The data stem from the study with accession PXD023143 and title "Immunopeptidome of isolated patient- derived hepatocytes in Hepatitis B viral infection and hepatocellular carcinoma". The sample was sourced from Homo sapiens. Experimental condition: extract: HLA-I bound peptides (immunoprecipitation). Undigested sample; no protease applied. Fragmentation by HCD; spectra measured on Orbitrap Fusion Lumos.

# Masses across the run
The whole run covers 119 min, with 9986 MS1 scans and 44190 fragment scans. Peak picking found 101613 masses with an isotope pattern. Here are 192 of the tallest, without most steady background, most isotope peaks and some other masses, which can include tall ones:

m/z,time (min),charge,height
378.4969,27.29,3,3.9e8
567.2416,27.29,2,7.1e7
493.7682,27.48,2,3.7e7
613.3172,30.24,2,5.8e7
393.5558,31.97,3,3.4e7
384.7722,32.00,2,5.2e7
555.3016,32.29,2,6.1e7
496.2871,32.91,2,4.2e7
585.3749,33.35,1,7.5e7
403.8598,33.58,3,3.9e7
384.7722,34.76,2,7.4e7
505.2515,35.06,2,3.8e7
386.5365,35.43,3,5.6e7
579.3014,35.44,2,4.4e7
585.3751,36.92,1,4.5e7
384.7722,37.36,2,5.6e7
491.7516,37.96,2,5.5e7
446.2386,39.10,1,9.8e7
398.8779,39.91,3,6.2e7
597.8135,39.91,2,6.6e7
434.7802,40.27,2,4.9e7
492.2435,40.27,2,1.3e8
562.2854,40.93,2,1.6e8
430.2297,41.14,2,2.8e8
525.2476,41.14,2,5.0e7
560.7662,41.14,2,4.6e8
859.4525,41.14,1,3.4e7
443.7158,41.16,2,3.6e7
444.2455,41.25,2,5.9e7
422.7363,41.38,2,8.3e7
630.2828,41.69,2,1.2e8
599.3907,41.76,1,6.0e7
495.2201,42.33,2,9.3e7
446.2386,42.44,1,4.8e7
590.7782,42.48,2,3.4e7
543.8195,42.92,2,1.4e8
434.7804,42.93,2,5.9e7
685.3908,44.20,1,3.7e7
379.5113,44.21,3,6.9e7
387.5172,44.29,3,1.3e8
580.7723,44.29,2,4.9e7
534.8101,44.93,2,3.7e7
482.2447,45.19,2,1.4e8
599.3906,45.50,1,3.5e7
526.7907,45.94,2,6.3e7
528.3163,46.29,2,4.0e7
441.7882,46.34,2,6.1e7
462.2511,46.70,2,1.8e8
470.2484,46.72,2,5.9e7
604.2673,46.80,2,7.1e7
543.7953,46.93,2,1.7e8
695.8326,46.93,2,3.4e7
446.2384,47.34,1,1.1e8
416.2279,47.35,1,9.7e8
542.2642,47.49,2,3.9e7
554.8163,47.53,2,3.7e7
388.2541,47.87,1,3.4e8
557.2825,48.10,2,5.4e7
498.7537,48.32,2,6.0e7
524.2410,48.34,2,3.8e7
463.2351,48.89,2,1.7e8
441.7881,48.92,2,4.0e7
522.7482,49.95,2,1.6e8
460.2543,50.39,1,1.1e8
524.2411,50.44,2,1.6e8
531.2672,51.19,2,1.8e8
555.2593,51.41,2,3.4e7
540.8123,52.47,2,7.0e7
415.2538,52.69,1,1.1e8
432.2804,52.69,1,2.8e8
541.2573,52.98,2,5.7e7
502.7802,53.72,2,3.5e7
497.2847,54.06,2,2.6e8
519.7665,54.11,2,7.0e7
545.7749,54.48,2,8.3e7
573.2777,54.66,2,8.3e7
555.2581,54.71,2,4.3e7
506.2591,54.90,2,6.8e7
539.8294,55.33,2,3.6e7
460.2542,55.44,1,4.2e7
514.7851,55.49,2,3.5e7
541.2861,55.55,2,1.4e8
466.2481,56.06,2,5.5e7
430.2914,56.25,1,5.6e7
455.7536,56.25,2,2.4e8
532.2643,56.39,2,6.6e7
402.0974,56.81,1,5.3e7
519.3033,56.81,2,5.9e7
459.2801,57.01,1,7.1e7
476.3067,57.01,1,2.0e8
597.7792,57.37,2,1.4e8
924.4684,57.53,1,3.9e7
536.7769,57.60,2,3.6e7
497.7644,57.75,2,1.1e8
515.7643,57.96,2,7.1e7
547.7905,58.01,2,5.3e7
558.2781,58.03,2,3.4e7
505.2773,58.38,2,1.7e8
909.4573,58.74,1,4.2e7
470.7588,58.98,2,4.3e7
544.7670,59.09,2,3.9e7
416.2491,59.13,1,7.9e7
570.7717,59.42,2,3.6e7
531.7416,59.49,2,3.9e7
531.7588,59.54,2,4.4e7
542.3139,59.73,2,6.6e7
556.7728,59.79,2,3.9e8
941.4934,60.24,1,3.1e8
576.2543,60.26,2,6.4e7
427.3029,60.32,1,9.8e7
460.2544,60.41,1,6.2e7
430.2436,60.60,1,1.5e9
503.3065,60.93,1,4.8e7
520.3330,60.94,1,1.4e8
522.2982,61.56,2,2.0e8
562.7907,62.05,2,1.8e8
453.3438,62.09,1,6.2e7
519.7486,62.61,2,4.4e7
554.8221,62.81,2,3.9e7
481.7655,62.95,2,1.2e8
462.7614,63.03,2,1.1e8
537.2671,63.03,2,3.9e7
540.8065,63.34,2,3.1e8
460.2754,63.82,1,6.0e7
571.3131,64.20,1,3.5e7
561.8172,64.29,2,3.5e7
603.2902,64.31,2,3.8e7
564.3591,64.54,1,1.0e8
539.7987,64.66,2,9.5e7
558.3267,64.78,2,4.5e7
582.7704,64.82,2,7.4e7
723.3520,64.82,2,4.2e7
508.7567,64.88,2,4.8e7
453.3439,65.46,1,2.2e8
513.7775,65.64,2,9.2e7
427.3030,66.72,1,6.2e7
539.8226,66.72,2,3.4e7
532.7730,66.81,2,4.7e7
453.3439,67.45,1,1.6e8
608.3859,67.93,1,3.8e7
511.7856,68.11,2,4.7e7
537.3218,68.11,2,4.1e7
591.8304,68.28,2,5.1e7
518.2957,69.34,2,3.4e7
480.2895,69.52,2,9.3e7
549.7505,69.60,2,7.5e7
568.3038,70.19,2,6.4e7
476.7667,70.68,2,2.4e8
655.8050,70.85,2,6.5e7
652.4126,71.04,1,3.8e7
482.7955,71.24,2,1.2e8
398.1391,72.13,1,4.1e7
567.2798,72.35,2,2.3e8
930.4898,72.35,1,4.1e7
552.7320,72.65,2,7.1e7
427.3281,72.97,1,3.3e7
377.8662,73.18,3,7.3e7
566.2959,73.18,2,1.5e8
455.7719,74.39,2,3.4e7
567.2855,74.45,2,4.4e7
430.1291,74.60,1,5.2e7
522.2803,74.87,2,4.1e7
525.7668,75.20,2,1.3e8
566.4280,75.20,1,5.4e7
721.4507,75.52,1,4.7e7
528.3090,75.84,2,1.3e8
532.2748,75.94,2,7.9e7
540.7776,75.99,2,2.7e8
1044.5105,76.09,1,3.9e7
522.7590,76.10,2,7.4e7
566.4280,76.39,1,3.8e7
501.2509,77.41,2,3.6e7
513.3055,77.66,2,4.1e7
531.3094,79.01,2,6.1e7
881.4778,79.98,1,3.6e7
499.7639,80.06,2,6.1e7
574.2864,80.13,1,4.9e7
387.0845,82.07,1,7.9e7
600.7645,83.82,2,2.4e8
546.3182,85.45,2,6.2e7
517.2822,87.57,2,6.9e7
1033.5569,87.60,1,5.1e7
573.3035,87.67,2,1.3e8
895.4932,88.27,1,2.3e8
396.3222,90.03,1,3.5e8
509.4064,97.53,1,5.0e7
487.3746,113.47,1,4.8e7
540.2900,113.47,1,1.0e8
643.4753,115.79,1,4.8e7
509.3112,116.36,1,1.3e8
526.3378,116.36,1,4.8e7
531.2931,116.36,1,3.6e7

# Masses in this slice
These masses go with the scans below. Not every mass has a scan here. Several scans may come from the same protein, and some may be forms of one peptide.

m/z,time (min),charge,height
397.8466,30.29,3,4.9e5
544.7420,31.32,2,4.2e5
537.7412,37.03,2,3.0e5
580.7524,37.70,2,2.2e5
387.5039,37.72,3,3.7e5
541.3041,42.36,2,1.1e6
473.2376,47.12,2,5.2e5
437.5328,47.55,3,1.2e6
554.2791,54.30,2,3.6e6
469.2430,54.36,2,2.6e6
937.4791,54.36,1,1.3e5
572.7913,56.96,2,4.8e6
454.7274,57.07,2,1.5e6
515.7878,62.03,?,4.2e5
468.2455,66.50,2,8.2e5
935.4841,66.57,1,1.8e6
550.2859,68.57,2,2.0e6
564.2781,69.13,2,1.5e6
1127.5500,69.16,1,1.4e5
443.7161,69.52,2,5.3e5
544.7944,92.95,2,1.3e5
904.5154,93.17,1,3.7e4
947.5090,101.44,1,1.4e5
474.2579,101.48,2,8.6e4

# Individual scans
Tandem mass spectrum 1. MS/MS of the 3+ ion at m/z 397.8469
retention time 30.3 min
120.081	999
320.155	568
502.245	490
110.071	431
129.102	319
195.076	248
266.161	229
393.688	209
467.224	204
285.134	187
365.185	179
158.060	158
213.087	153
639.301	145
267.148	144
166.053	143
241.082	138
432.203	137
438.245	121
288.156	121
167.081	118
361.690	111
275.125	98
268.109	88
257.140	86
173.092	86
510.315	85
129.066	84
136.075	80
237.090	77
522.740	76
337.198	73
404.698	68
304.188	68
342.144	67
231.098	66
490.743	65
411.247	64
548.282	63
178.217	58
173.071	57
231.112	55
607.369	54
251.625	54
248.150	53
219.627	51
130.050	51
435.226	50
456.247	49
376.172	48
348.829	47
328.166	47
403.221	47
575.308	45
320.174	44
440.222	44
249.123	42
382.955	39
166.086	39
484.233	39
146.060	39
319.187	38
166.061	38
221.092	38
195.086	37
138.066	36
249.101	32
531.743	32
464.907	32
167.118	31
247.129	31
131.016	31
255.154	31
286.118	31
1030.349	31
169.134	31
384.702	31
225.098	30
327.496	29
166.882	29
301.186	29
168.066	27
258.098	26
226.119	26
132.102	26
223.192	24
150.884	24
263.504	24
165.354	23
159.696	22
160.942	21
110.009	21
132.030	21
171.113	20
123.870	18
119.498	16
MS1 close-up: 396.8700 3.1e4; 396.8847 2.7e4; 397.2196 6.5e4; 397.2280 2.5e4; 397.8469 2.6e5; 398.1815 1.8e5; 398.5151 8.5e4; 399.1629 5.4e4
Top candidate: EEFFHHKAM(ox)
Certainty: 0.99
Source protein: Transport and Golgi organization protein 1 homolog (MIA3, Q5JRA6)
Assignments:
166.05  y1
237.09  y2
365.19  y3
502.25  y4
251.63  y4++
639.30  y5
320.16  y5++
393.69  y6++
467.22  y7++
531.74  y8++
173.09  y2-CH4SO
301.19  y3-CH4SO
438.25  y4-CH4SO
484.23  y4-H2O
219.63  y4-CH4SO++
575.31  y5-CH4SO
288.16  y5-CH4SO++
361.69  y6-CH4SO++
435.23  y7-CH4SO++
522.74  y8-H2O++
241.08  b2-H2O
231.10  a2
247.13  int HH-CO
257.14  int FH-CO
266.16  int HK
275.13  int HH
285.13  int FH
337.20  int HKA
403.22  int HHK
432.20  int FFH
110.07  immonium H
120.08  immonium F

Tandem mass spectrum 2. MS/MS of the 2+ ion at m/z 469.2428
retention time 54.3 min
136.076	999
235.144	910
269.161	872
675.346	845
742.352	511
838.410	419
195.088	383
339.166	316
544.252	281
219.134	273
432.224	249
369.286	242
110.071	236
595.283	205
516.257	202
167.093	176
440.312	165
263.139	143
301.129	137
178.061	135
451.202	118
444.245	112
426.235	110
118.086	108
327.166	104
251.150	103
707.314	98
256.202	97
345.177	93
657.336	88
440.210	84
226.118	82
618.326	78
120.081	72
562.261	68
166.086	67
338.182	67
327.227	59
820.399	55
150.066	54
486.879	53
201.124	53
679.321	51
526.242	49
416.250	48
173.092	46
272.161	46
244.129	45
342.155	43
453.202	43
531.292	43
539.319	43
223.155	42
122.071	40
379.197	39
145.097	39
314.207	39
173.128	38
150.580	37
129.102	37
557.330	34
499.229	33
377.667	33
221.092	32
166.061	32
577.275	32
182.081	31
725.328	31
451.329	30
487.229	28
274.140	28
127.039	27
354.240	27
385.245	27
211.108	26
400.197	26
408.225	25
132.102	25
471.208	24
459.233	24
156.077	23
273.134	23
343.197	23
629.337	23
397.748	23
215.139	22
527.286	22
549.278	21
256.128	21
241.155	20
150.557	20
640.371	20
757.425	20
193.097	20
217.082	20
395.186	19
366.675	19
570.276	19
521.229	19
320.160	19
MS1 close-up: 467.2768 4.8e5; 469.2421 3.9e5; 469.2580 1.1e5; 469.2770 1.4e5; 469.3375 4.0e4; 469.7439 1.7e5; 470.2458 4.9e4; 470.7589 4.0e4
Top candidate: VYGSVYHI
Certainty: 0.99
Source protein: Glycine N-acyltransferase-like protein 1 (GLYATL1, Q969I3)
Assignments:
132.10  y1
269.16  y2
432.22  y3
531.29  y4
618.33  y5
675.35  y6
838.41  y7
263.14  b2
320.16  b3
251.15  y2-H2O
657.34  y6-H2O
820.40  y7-H2O
235.14  a2
193.10  int YG-CO
221.09  int YG
226.12  int GSV-H2O
244.13  int GSV
273.13  int YH-CO
301.13  int YH
400.20  int VYH
487.23  int SVYH
110.07  immonium H
136.08  immonium Y

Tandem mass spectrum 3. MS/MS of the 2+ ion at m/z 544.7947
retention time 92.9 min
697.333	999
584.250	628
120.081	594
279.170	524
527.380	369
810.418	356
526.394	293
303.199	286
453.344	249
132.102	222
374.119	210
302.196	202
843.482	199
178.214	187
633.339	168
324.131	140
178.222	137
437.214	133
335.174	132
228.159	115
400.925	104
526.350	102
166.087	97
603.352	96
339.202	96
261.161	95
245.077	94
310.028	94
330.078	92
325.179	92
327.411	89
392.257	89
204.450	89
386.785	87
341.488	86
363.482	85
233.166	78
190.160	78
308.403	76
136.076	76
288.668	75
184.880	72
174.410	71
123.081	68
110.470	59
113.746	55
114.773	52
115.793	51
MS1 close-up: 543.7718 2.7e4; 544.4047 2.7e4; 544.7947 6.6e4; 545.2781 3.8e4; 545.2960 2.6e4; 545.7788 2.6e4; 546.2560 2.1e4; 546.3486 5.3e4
Top candidate: DHALM(ox)IIFL
Certainty: 0.99
Source protein: Cytochrome c oxidase subunit 2 (MT-CO2, P00403)
Assignments:
132.10  y1
279.17  y2
392.26  y3
324.13  b3
437.21  b4
584.25  b5
697.33  b6
810.42  b7
261.16  y2-H2O
633.34  b6-CH4SO
120.08  immonium F

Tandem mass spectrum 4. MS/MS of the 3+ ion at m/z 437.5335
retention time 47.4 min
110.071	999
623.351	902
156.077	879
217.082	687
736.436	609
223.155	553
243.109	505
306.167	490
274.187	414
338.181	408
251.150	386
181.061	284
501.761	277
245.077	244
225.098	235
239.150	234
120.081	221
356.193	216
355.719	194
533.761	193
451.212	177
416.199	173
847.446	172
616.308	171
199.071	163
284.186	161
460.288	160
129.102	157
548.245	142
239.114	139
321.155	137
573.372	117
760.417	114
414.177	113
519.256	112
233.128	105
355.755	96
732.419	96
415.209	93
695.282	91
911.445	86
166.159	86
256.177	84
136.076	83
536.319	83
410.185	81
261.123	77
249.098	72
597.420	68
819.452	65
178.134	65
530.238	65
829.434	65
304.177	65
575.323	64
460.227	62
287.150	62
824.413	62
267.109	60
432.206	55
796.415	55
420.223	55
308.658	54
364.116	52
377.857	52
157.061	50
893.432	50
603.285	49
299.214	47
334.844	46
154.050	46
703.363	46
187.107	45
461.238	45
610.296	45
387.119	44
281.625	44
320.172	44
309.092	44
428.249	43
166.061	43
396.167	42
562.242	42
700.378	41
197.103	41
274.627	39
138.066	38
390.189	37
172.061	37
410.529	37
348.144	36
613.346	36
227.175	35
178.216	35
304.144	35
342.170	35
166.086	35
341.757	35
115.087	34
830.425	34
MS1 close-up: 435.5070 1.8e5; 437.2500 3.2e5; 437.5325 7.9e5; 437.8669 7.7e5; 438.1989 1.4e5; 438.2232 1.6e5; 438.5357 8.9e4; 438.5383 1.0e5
Top candidate: DEFRM(ox)PYLSH
Certainty: 0.99
Source protein: Double-stranded RNA-binding protein Staufen homolog 1 (STAU1, O95793)
Assignments:
156.08  y1
243.11  y2
356.19  y3
519.26  y4
616.31  y5
308.66  y5++
460.23  y7++
533.76  y8++
245.08  b2
548.25  b4
274.63  b4++
695.28  b5
348.14  b5++
138.07  y1-H2O
225.10  y2-H2O
338.18  y3-H2O
501.76  y8-CH4SO++
530.24  b4-H2O
217.08  a2
416.20  p-CH4SO+++
451.21  int FRM(ox)
461.24  int PYLS
110.07  immonium H
120.08  immonium F
136.08  immonium Y

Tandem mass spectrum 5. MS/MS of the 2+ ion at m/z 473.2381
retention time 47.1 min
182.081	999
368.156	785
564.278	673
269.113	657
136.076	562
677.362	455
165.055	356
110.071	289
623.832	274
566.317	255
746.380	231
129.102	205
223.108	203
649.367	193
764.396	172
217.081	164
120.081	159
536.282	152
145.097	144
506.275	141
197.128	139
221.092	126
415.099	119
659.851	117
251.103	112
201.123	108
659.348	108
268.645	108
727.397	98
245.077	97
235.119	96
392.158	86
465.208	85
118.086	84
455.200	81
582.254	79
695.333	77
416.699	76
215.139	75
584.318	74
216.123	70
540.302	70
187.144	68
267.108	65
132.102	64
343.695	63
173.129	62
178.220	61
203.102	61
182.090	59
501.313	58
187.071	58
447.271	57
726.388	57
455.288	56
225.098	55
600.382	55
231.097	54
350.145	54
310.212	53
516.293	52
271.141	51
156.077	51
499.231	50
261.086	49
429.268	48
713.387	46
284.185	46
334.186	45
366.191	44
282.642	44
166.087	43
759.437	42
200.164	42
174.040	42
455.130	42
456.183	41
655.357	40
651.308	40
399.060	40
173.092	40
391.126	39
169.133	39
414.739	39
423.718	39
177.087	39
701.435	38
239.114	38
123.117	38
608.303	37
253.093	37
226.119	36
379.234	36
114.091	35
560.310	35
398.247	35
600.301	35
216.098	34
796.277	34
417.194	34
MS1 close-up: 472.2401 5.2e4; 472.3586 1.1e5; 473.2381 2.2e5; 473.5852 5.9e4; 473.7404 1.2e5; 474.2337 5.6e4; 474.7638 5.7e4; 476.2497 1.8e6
Top candidate: TEHPVISY
Certainty: 0.99
Source protein: Semaphorin-5A (SEMA5A, Q13591)
Assignments:
182.08  y1
269.11  y2
231.10  b2
368.16  b3
465.21  b4
564.28  b5
282.64  b5++
677.36  b6
764.40  b7
251.10  y2-H2O
560.31  y5-H2O
350.15  b3-H2O
659.35  b6-H2O
746.38  b7-H2O
203.10  a2
536.28  a5
649.37  a6
169.13  int PV-CO
173.13  int IS-CO
197.13  int PV
201.12  int IS
235.12  int HP
239.11  int EH-CO
267.11  int EH
310.21  int PVI
334.19  int HPV
447.27  int HPVI
110.07  immonium H
136.08  immonium Y

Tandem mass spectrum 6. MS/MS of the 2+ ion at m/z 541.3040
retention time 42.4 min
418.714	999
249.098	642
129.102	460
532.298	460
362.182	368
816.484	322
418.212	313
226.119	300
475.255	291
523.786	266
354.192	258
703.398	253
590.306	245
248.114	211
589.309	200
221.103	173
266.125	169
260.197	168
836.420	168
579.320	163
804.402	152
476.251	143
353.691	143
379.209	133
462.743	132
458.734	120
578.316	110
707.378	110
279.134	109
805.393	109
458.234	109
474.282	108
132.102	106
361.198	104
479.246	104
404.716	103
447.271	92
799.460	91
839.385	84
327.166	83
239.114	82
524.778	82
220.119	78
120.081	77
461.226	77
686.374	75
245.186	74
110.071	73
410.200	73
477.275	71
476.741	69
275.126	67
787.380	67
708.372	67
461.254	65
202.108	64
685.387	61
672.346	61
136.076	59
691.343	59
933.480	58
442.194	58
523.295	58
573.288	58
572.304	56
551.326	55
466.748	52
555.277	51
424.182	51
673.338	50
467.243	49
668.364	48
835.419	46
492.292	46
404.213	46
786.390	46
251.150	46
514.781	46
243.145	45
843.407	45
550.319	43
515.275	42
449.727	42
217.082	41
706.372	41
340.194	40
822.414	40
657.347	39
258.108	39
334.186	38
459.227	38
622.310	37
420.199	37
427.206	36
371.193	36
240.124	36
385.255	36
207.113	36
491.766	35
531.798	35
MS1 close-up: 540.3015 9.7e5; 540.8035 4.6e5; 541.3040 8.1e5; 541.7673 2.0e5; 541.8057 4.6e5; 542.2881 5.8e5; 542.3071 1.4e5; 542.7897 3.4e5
Top candidate: QHLIDTNKI
Certainty: 0.99
Source protein: Dedicator of cytokinesis protein 10 (DOCK10, Q96BY6)
Assignments:
132.10  y1
260.20  y2
703.40  y6
816.48  y7
477.28  y8++
266.13  b2
379.21  b3
492.29  b4
708.37  b6
822.41  b7
572.30  y5-H2O
573.29  y5-NH3
685.39  y6-H2O
686.37  y6-NH3
799.46  y7-NH3
248.11  b2-H2O
249.10  b2-NH3
361.20  b3-H2O
362.18  b3-NH3
474.28  b4-H2O
589.31  b5-H2O
691.34  b6-NH3
804.40  b7-H2O
933.48  b8-NH3
466.75  b8-H2O++
467.24  b8-NH3++
532.30  p-H2O++
110.07  immonium H
Further peaks fit a co-eluting peptide: NRAHVQELL (2+), giving y2 245.19, b4 479.25, b5 578.32, b6 706.37, b7 835.42

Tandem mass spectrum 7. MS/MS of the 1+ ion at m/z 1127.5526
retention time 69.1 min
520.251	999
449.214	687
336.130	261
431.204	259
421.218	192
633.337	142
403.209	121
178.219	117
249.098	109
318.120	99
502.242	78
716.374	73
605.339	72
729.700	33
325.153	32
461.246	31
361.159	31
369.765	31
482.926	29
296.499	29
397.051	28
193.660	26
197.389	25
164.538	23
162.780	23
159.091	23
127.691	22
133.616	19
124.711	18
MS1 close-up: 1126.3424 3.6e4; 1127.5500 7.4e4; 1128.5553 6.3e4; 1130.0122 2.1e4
Top candidate: (pyro)-QHSLAITNNF
Certainty: 0.99
Source protein: Dedicator of cytokinesis protein 10 (DOCK10, Q96BY6)
Assignments:
249.10  b2
336.13  b3
449.21  b4
520.25  b5
633.34  b6
502.24  b5-H2O
716.37  b7-H2O
421.22  a4
605.34  a6

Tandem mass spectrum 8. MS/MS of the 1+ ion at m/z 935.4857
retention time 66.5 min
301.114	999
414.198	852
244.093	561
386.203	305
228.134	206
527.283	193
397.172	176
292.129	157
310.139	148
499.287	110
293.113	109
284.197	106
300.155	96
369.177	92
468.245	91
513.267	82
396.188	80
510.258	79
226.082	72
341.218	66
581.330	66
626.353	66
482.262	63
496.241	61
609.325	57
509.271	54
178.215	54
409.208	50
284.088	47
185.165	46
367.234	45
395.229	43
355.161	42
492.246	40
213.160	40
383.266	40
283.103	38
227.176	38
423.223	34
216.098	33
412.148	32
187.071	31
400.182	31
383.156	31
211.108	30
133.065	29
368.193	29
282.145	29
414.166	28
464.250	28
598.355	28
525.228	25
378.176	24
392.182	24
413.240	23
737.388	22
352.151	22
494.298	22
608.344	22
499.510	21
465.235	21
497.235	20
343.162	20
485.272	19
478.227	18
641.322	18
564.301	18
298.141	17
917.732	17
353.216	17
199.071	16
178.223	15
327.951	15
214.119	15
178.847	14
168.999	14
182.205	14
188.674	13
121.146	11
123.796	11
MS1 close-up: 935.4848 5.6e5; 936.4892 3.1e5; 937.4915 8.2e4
Top candidate: NEGLIVQY
Certainty: 0.99
Source protein: Reelin (RELN, P78509)
Assignments:
310.14  y2
409.21  y3
244.09  b2
301.11  b3
414.20  b4
527.28  b5
626.35  b6
292.13  y2-H2O
396.19  b4-H2O
397.17  b4-NH3
509.27  b5-H2O
510.26  b5-NH3
608.34  b6-H2O
609.33  b6-NH3
737.39  b7-NH3
216.10  a2
386.20  a4
499.29  a5
598.36  a6
185.17  int IV-CO
187.07  int EG
213.16  int IV
227.18  int LI
228.13  int VQ
282.15  int EGL-H2O
284.20  int GLI
300.16  int EGL
341.22  int IVQ
383.27  int GLIV
413.24  int EGLI

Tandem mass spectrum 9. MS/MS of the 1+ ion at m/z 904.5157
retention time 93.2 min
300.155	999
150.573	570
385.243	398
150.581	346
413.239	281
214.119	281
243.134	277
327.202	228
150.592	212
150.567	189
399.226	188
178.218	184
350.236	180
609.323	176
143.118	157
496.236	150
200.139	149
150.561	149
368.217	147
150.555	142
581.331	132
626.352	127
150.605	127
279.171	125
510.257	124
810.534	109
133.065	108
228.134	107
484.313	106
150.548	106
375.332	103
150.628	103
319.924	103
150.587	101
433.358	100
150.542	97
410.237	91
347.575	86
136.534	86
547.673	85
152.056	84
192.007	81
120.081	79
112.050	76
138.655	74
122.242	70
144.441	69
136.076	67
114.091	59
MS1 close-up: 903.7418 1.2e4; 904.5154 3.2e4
Top candidate: LEGIVNIF
Certainty: 0.98
Source protein: Protein S100-A12 (S100A12, P80511)
Assignments:
279.17  y2
243.13  b2
300.16  b3
413.24  b4
626.35  b6
609.32  b6-NH3
385.24  a4
327.20  int IVN
399.23  int EGIV
120.08  immonium F

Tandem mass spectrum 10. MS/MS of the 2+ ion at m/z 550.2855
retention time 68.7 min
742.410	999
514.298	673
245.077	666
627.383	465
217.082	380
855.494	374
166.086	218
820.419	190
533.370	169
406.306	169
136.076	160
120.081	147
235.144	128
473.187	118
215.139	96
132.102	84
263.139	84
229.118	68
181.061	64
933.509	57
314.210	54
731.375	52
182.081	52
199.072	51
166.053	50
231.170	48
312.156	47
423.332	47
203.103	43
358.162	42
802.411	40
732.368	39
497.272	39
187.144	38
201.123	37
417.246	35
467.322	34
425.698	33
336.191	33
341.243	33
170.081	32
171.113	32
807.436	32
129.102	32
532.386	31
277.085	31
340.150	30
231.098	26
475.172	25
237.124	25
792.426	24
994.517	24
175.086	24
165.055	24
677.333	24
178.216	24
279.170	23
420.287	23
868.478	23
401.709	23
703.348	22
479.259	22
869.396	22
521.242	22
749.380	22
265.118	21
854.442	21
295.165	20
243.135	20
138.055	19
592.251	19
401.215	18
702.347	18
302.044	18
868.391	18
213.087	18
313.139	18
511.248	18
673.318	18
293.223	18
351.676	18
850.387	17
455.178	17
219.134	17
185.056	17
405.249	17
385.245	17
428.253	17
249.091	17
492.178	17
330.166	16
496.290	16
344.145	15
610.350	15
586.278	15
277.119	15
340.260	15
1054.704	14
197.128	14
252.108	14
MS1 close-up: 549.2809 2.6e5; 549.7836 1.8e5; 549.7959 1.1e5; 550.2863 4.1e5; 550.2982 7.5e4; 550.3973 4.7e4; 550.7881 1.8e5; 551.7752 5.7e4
Top candidate: DEIDLPREL
Certainty: 0.99
Source protein: Transport and Golgi organization protein 1 homolog (MIA3, Q5JRA6)
Assignments:
132.10  y1
417.25  y3
514.30  y4
627.38  y5
742.41  y6
855.49  y7
428.25  y7++
245.08  b2
358.16  b3
473.19  b4
586.28  b5
243.14  y2-H2O
496.29  y4-H2O
497.27  y4-NH3
610.35  y5-NH3
340.15  b3-H2O
455.18  b4-H2O
217.08  a2
330.17  a3
201.12  int ID-CO
229.12  int ID

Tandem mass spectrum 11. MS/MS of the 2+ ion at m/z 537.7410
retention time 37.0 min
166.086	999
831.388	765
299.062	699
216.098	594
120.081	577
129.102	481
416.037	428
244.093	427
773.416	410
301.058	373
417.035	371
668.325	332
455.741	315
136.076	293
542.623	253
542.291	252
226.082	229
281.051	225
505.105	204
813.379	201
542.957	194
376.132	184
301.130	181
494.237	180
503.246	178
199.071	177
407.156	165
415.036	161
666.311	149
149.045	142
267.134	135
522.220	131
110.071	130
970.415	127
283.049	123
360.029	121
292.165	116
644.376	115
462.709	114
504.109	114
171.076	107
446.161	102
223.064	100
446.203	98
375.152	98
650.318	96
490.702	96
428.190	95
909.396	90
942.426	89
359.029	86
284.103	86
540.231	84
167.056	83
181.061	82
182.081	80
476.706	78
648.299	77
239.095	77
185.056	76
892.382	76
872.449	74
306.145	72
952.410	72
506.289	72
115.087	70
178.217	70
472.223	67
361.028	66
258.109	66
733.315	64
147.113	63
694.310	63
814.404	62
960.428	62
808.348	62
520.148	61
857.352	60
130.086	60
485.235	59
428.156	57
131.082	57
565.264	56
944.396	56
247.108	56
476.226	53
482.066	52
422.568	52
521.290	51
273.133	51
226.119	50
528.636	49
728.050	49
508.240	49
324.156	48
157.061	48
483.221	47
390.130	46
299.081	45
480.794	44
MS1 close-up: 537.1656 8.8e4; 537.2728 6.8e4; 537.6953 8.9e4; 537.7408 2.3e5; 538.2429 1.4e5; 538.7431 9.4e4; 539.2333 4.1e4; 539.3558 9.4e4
Top candidate: NEYKSEGTF
Certainty: 0.99
Source protein: Mitochondrial antiviral-signaling protein (MAVS, Q7Z434)
Assignments:
166.09  y1
267.13  y2
324.16  y3
540.23  y5
668.33  y6
831.39  y7
960.43  y8
244.09  b2
407.16  b3
808.35  b7
909.40  b8
306.15  y3-H2O
522.22  y5-H2O
650.32  y6-H2O
813.38  y7-H2O
942.43  y8-H2O
226.08  b2-H2O
390.13  b3-NH3
733.32  b6-H2O
216.10  a2
375.15  int SEGT
508.24  int EYKS
120.08  immonium F
136.08  immonium Y

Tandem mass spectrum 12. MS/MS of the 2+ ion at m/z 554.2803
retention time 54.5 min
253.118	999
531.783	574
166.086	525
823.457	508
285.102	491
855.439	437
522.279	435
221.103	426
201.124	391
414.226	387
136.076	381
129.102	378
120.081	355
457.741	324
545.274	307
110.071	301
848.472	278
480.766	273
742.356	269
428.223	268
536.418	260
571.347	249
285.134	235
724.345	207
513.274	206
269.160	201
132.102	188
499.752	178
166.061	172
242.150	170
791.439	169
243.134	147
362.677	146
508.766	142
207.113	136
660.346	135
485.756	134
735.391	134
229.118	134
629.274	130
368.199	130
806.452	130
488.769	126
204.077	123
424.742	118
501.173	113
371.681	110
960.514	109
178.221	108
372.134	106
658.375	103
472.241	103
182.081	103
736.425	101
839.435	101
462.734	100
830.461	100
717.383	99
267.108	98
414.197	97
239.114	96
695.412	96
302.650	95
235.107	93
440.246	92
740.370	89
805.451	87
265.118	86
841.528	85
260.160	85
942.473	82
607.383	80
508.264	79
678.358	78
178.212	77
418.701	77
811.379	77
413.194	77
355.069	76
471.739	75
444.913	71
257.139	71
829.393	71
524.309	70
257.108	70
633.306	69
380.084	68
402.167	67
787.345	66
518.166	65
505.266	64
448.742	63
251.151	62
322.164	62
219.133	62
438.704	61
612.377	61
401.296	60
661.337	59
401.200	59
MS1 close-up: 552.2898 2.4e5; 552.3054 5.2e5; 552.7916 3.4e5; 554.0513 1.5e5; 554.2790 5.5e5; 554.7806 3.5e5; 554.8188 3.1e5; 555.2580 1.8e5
Top candidate: M(ox)HSEKLLSF
Certainty: 0.99
Source protein: Nuclear receptor subfamily 1 group D member 1 (NR1D1, P20393)
Assignments:
166.09  y1
253.12  y2
607.38  y5
736.43  y6
823.46  y7
960.51  y8
480.77  y8++
285.10  b2
372.13  b3
501.17  b4
629.27  b5
742.36  b6
371.68  b6++
855.44  b7
428.22  b7++
942.47  b8
471.74  b8++
235.11  y2-H2O
805.45  y7-H2O
221.10  b2-CH4SO
678.36  b6-CH4SO
724.35  b6-H2O
362.68  b6-H2O++
791.44  b7-CH4SO
462.73  b8-H2O++
257.11  a2
522.28  p-CH4SO++
545.27  p-H2O++
110.07  immonium H
120.08  immonium F

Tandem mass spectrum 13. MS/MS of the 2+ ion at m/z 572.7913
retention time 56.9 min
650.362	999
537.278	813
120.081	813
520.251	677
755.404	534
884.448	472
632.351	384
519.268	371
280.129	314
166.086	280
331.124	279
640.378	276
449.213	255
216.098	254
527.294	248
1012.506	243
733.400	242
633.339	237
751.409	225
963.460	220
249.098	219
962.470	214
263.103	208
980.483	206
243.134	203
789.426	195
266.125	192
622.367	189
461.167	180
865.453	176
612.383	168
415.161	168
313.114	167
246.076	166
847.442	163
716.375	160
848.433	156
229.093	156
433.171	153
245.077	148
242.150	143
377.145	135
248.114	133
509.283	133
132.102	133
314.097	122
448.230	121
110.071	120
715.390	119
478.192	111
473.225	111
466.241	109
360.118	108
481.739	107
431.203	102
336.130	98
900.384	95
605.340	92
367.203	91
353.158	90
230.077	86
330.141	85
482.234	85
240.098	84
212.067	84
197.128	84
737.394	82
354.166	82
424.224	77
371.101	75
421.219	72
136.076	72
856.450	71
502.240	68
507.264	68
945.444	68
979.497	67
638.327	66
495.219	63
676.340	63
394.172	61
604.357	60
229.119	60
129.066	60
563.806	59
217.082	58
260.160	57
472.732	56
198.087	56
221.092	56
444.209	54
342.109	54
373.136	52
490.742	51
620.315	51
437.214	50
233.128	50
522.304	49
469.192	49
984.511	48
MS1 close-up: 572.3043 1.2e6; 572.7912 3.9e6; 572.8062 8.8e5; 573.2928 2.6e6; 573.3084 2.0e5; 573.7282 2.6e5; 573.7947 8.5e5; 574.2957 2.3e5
Compared with scan 7, this peptide measures about 17.02 Da heavier. Shifted by that mass: scan 7's b2 to 266.13, b3 to 353.16, b4 to 466.24, b5 to 537.28, b6 to 650.36.
Top candidate: QHSLAITNNF
Certainty: 0.99
Source protein: Dedicator of cytokinesis protein 10 (DOCK10, Q96BY6)
Assignments:
166.09  y1
280.13  y2
394.17  y3
495.22  y4
266.13  b2
353.16  b3
466.24  b4
537.28  b5
650.36  b6
751.41  b7
865.45  b8
979.50  b9
263.10  y2-NH3
377.15  y3-NH3
478.19  y4-NH3
248.11  b2-H2O
249.10  b2-NH3
336.13  b3-NH3
448.23  b4-H2O
449.21  b4-NH3
519.27  b5-H2O
520.25  b5-NH3
632.35  b6-H2O
633.34  b6-NH3
733.40  b7-H2O
367.20  b7-H2O++
847.44  b8-H2O
848.43  b8-NH3
424.22  b8-H2O++
962.47  b9-NH3
481.74  b9-NH3++
509.28  a5
622.37  a6
198.09  int TN-H2O
216.10  int TN
229.09  int NN
330.14  int TNN
110.07  immonium H
120.08  immonium F

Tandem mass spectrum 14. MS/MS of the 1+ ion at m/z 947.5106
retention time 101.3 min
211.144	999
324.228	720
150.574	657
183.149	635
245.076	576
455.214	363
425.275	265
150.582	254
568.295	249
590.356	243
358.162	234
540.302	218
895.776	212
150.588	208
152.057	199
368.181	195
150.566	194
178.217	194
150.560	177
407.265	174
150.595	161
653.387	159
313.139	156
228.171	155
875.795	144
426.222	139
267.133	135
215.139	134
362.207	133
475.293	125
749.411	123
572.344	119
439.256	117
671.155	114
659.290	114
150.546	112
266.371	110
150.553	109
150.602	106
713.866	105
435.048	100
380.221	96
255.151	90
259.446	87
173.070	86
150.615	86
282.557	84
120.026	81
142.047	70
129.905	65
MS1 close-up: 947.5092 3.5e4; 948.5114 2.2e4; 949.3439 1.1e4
Top candidate: DELPLLTF
Certainty: 0.99
Source protein: Transport and Golgi organization protein 1 homolog (MIA3, Q5JRA6)
Assignments:
267.13  y2
380.22  y3
590.36  y5
245.08  b2
358.16  b3
455.21  b4
568.30  b5
362.21  y3-H2O
475.29  y4-H2O
572.34  y5-H2O
540.30  a5
324.23  int LPL
425.28  int PLLT

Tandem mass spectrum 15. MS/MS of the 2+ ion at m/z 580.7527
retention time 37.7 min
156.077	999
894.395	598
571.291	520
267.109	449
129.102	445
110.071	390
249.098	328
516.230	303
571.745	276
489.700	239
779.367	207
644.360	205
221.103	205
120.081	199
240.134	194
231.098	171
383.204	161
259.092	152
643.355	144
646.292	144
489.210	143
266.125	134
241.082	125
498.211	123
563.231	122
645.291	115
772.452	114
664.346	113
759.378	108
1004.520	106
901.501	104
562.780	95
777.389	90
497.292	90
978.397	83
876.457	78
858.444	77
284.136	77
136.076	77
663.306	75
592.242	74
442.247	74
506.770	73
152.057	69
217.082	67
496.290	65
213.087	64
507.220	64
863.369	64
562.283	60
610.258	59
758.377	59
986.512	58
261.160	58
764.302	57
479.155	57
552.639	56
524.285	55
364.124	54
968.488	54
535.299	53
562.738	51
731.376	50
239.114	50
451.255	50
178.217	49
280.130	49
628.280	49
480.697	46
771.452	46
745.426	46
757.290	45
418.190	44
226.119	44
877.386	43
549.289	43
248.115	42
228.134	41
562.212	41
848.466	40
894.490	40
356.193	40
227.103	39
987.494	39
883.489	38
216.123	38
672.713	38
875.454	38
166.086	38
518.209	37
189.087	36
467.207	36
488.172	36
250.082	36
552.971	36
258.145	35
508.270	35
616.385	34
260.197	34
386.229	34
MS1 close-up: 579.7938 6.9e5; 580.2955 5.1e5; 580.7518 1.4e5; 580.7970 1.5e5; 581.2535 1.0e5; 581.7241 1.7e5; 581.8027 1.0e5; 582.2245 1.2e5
Top candidate: EHDDERVNF
Certainty: 0.99
Source protein: Nuclear RNA export factor 1 (NXF1, Q9UBU9)
Assignments:
166.09  y1
280.13  y2
535.30  y4
664.35  y5
779.37  y6
894.40  y7
516.23  y8++
267.11  b2
498.21  b8++
507.22  y8-H2O++
249.10  b2-H2O
364.12  b3-H2O
479.16  b4-H2O
764.30  b6-H2O
863.37  b7-H2O
978.40  b8-NH3
489.21  b8-H2O++
489.70  b8-NH3++
239.11  a2
571.75  p-H2O++
110.07  immonium H
120.08  immonium F

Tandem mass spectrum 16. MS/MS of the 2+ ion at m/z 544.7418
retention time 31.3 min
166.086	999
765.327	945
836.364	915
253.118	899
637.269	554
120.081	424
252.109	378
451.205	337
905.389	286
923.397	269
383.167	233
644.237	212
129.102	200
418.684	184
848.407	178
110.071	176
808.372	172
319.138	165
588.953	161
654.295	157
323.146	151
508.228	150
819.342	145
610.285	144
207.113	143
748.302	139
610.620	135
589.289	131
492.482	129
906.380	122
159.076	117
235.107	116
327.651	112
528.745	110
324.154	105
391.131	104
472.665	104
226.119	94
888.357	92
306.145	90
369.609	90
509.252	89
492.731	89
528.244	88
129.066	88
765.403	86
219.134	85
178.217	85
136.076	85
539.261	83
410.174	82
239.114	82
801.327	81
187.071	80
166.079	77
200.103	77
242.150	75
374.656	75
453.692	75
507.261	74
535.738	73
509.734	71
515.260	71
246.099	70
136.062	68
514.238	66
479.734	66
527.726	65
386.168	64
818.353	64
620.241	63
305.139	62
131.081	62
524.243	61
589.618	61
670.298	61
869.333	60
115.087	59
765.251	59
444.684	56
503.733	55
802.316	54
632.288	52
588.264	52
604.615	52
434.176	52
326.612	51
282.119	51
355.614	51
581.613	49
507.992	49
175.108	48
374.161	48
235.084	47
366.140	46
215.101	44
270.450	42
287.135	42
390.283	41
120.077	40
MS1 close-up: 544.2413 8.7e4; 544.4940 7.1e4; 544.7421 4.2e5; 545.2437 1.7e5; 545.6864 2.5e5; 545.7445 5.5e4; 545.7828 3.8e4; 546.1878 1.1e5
Top candidate: NHAQGEQASF
Certainty: 0.99
Source protein: Transport and Golgi organization protein 1 homolog (MIA3, Q5JRA6)
Assignments:
166.09  y1
253.12  y2
324.15  y3
252.11  b2
323.15  b3
451.21  b4
508.23  b5
637.27  b6
319.14  b6++
765.33  b7
383.17  b7++
836.36  b8
418.68  b8++
923.40  b9
235.11  y2-H2O
306.15  y3-H2O
235.08  b2-NH3
305.14  b3-H2O
434.18  b4-NH3
620.24  b6-NH3
748.30  b7-NH3
374.16  b7-H2O++
374.66  b7-NH3++
818.35  b8-H2O
819.34  b8-NH3
410.17  b8-NH3++
905.39  b9-H2O
453.69  b9-NH3++
808.37  a8
535.74  p-H2O++
131.08  int AS-CO
159.08  int AS
187.07  int GE
200.10  int AQ
287.14  int QAS
386.17  int AQGE
110.07  immonium H
120.08  immonium F

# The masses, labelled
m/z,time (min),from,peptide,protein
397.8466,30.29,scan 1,EEFFHHKAM(ox),MIA3
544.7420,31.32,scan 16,NHAQGEQASF,MIA3
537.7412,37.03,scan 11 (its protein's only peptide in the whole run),NEYKSEGTF,MAVS (rests on one peptide)
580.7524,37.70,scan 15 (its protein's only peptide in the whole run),EHDDERVNF,NXF1 (rests on one peptide)
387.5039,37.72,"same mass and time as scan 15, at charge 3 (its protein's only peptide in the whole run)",EHDDERVNF,NXF1 (rests on one peptide)
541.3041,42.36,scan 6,QHLIDTNKI,DOCK10
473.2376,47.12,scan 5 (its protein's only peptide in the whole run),TEHPVISY,SEMA5A (rests on one peptide)
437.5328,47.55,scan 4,DEFRM(ox)PYLSH,STAU1
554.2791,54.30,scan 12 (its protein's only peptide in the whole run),M(ox)HSEKLLSF,NR1D1 (rests on one peptide)
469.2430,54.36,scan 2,VYGSVYHI,GLYATL1
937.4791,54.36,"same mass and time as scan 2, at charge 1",VYGSVYHI,GLYATL1
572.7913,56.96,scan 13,QHSLAITNNF,DOCK10
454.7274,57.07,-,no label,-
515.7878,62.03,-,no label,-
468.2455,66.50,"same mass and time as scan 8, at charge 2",NEGLIVQY,RELN
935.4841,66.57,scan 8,NEGLIVQY,RELN
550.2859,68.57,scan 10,DEIDLPREL,MIA3
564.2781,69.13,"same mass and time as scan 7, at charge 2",(pyro)-QHSLAITNNF,DOCK10
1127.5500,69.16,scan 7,(pyro)-QHSLAITNNF,DOCK10
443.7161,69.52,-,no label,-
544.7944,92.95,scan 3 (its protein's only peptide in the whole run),DHALM(ox)IIFL,MT-CO2 (rests on one peptide)
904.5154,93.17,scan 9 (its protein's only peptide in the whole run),LEGIVNIF,S100A12 (rests on one peptide)
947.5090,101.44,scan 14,DELPLLTF,MIA3
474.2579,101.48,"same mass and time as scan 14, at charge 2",DELPLLTF,MIA3

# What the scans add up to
- Scans 1, 10, 14 and 16: 4 peptides of Transport and Golgi organization protein 1 homolog (MIA3, Q5JRA6). These scans cover residues 218-227, 326-333, 636-644 and 689-697 of its 1907 residues.
- Scans 6, 7 and 13: 2 peptides of Dedicator of cytokinesis protein 10 (DOCK10, Q96BY6). These scans cover residues 1003-1011 and 1629-1638 of its 2186 residues.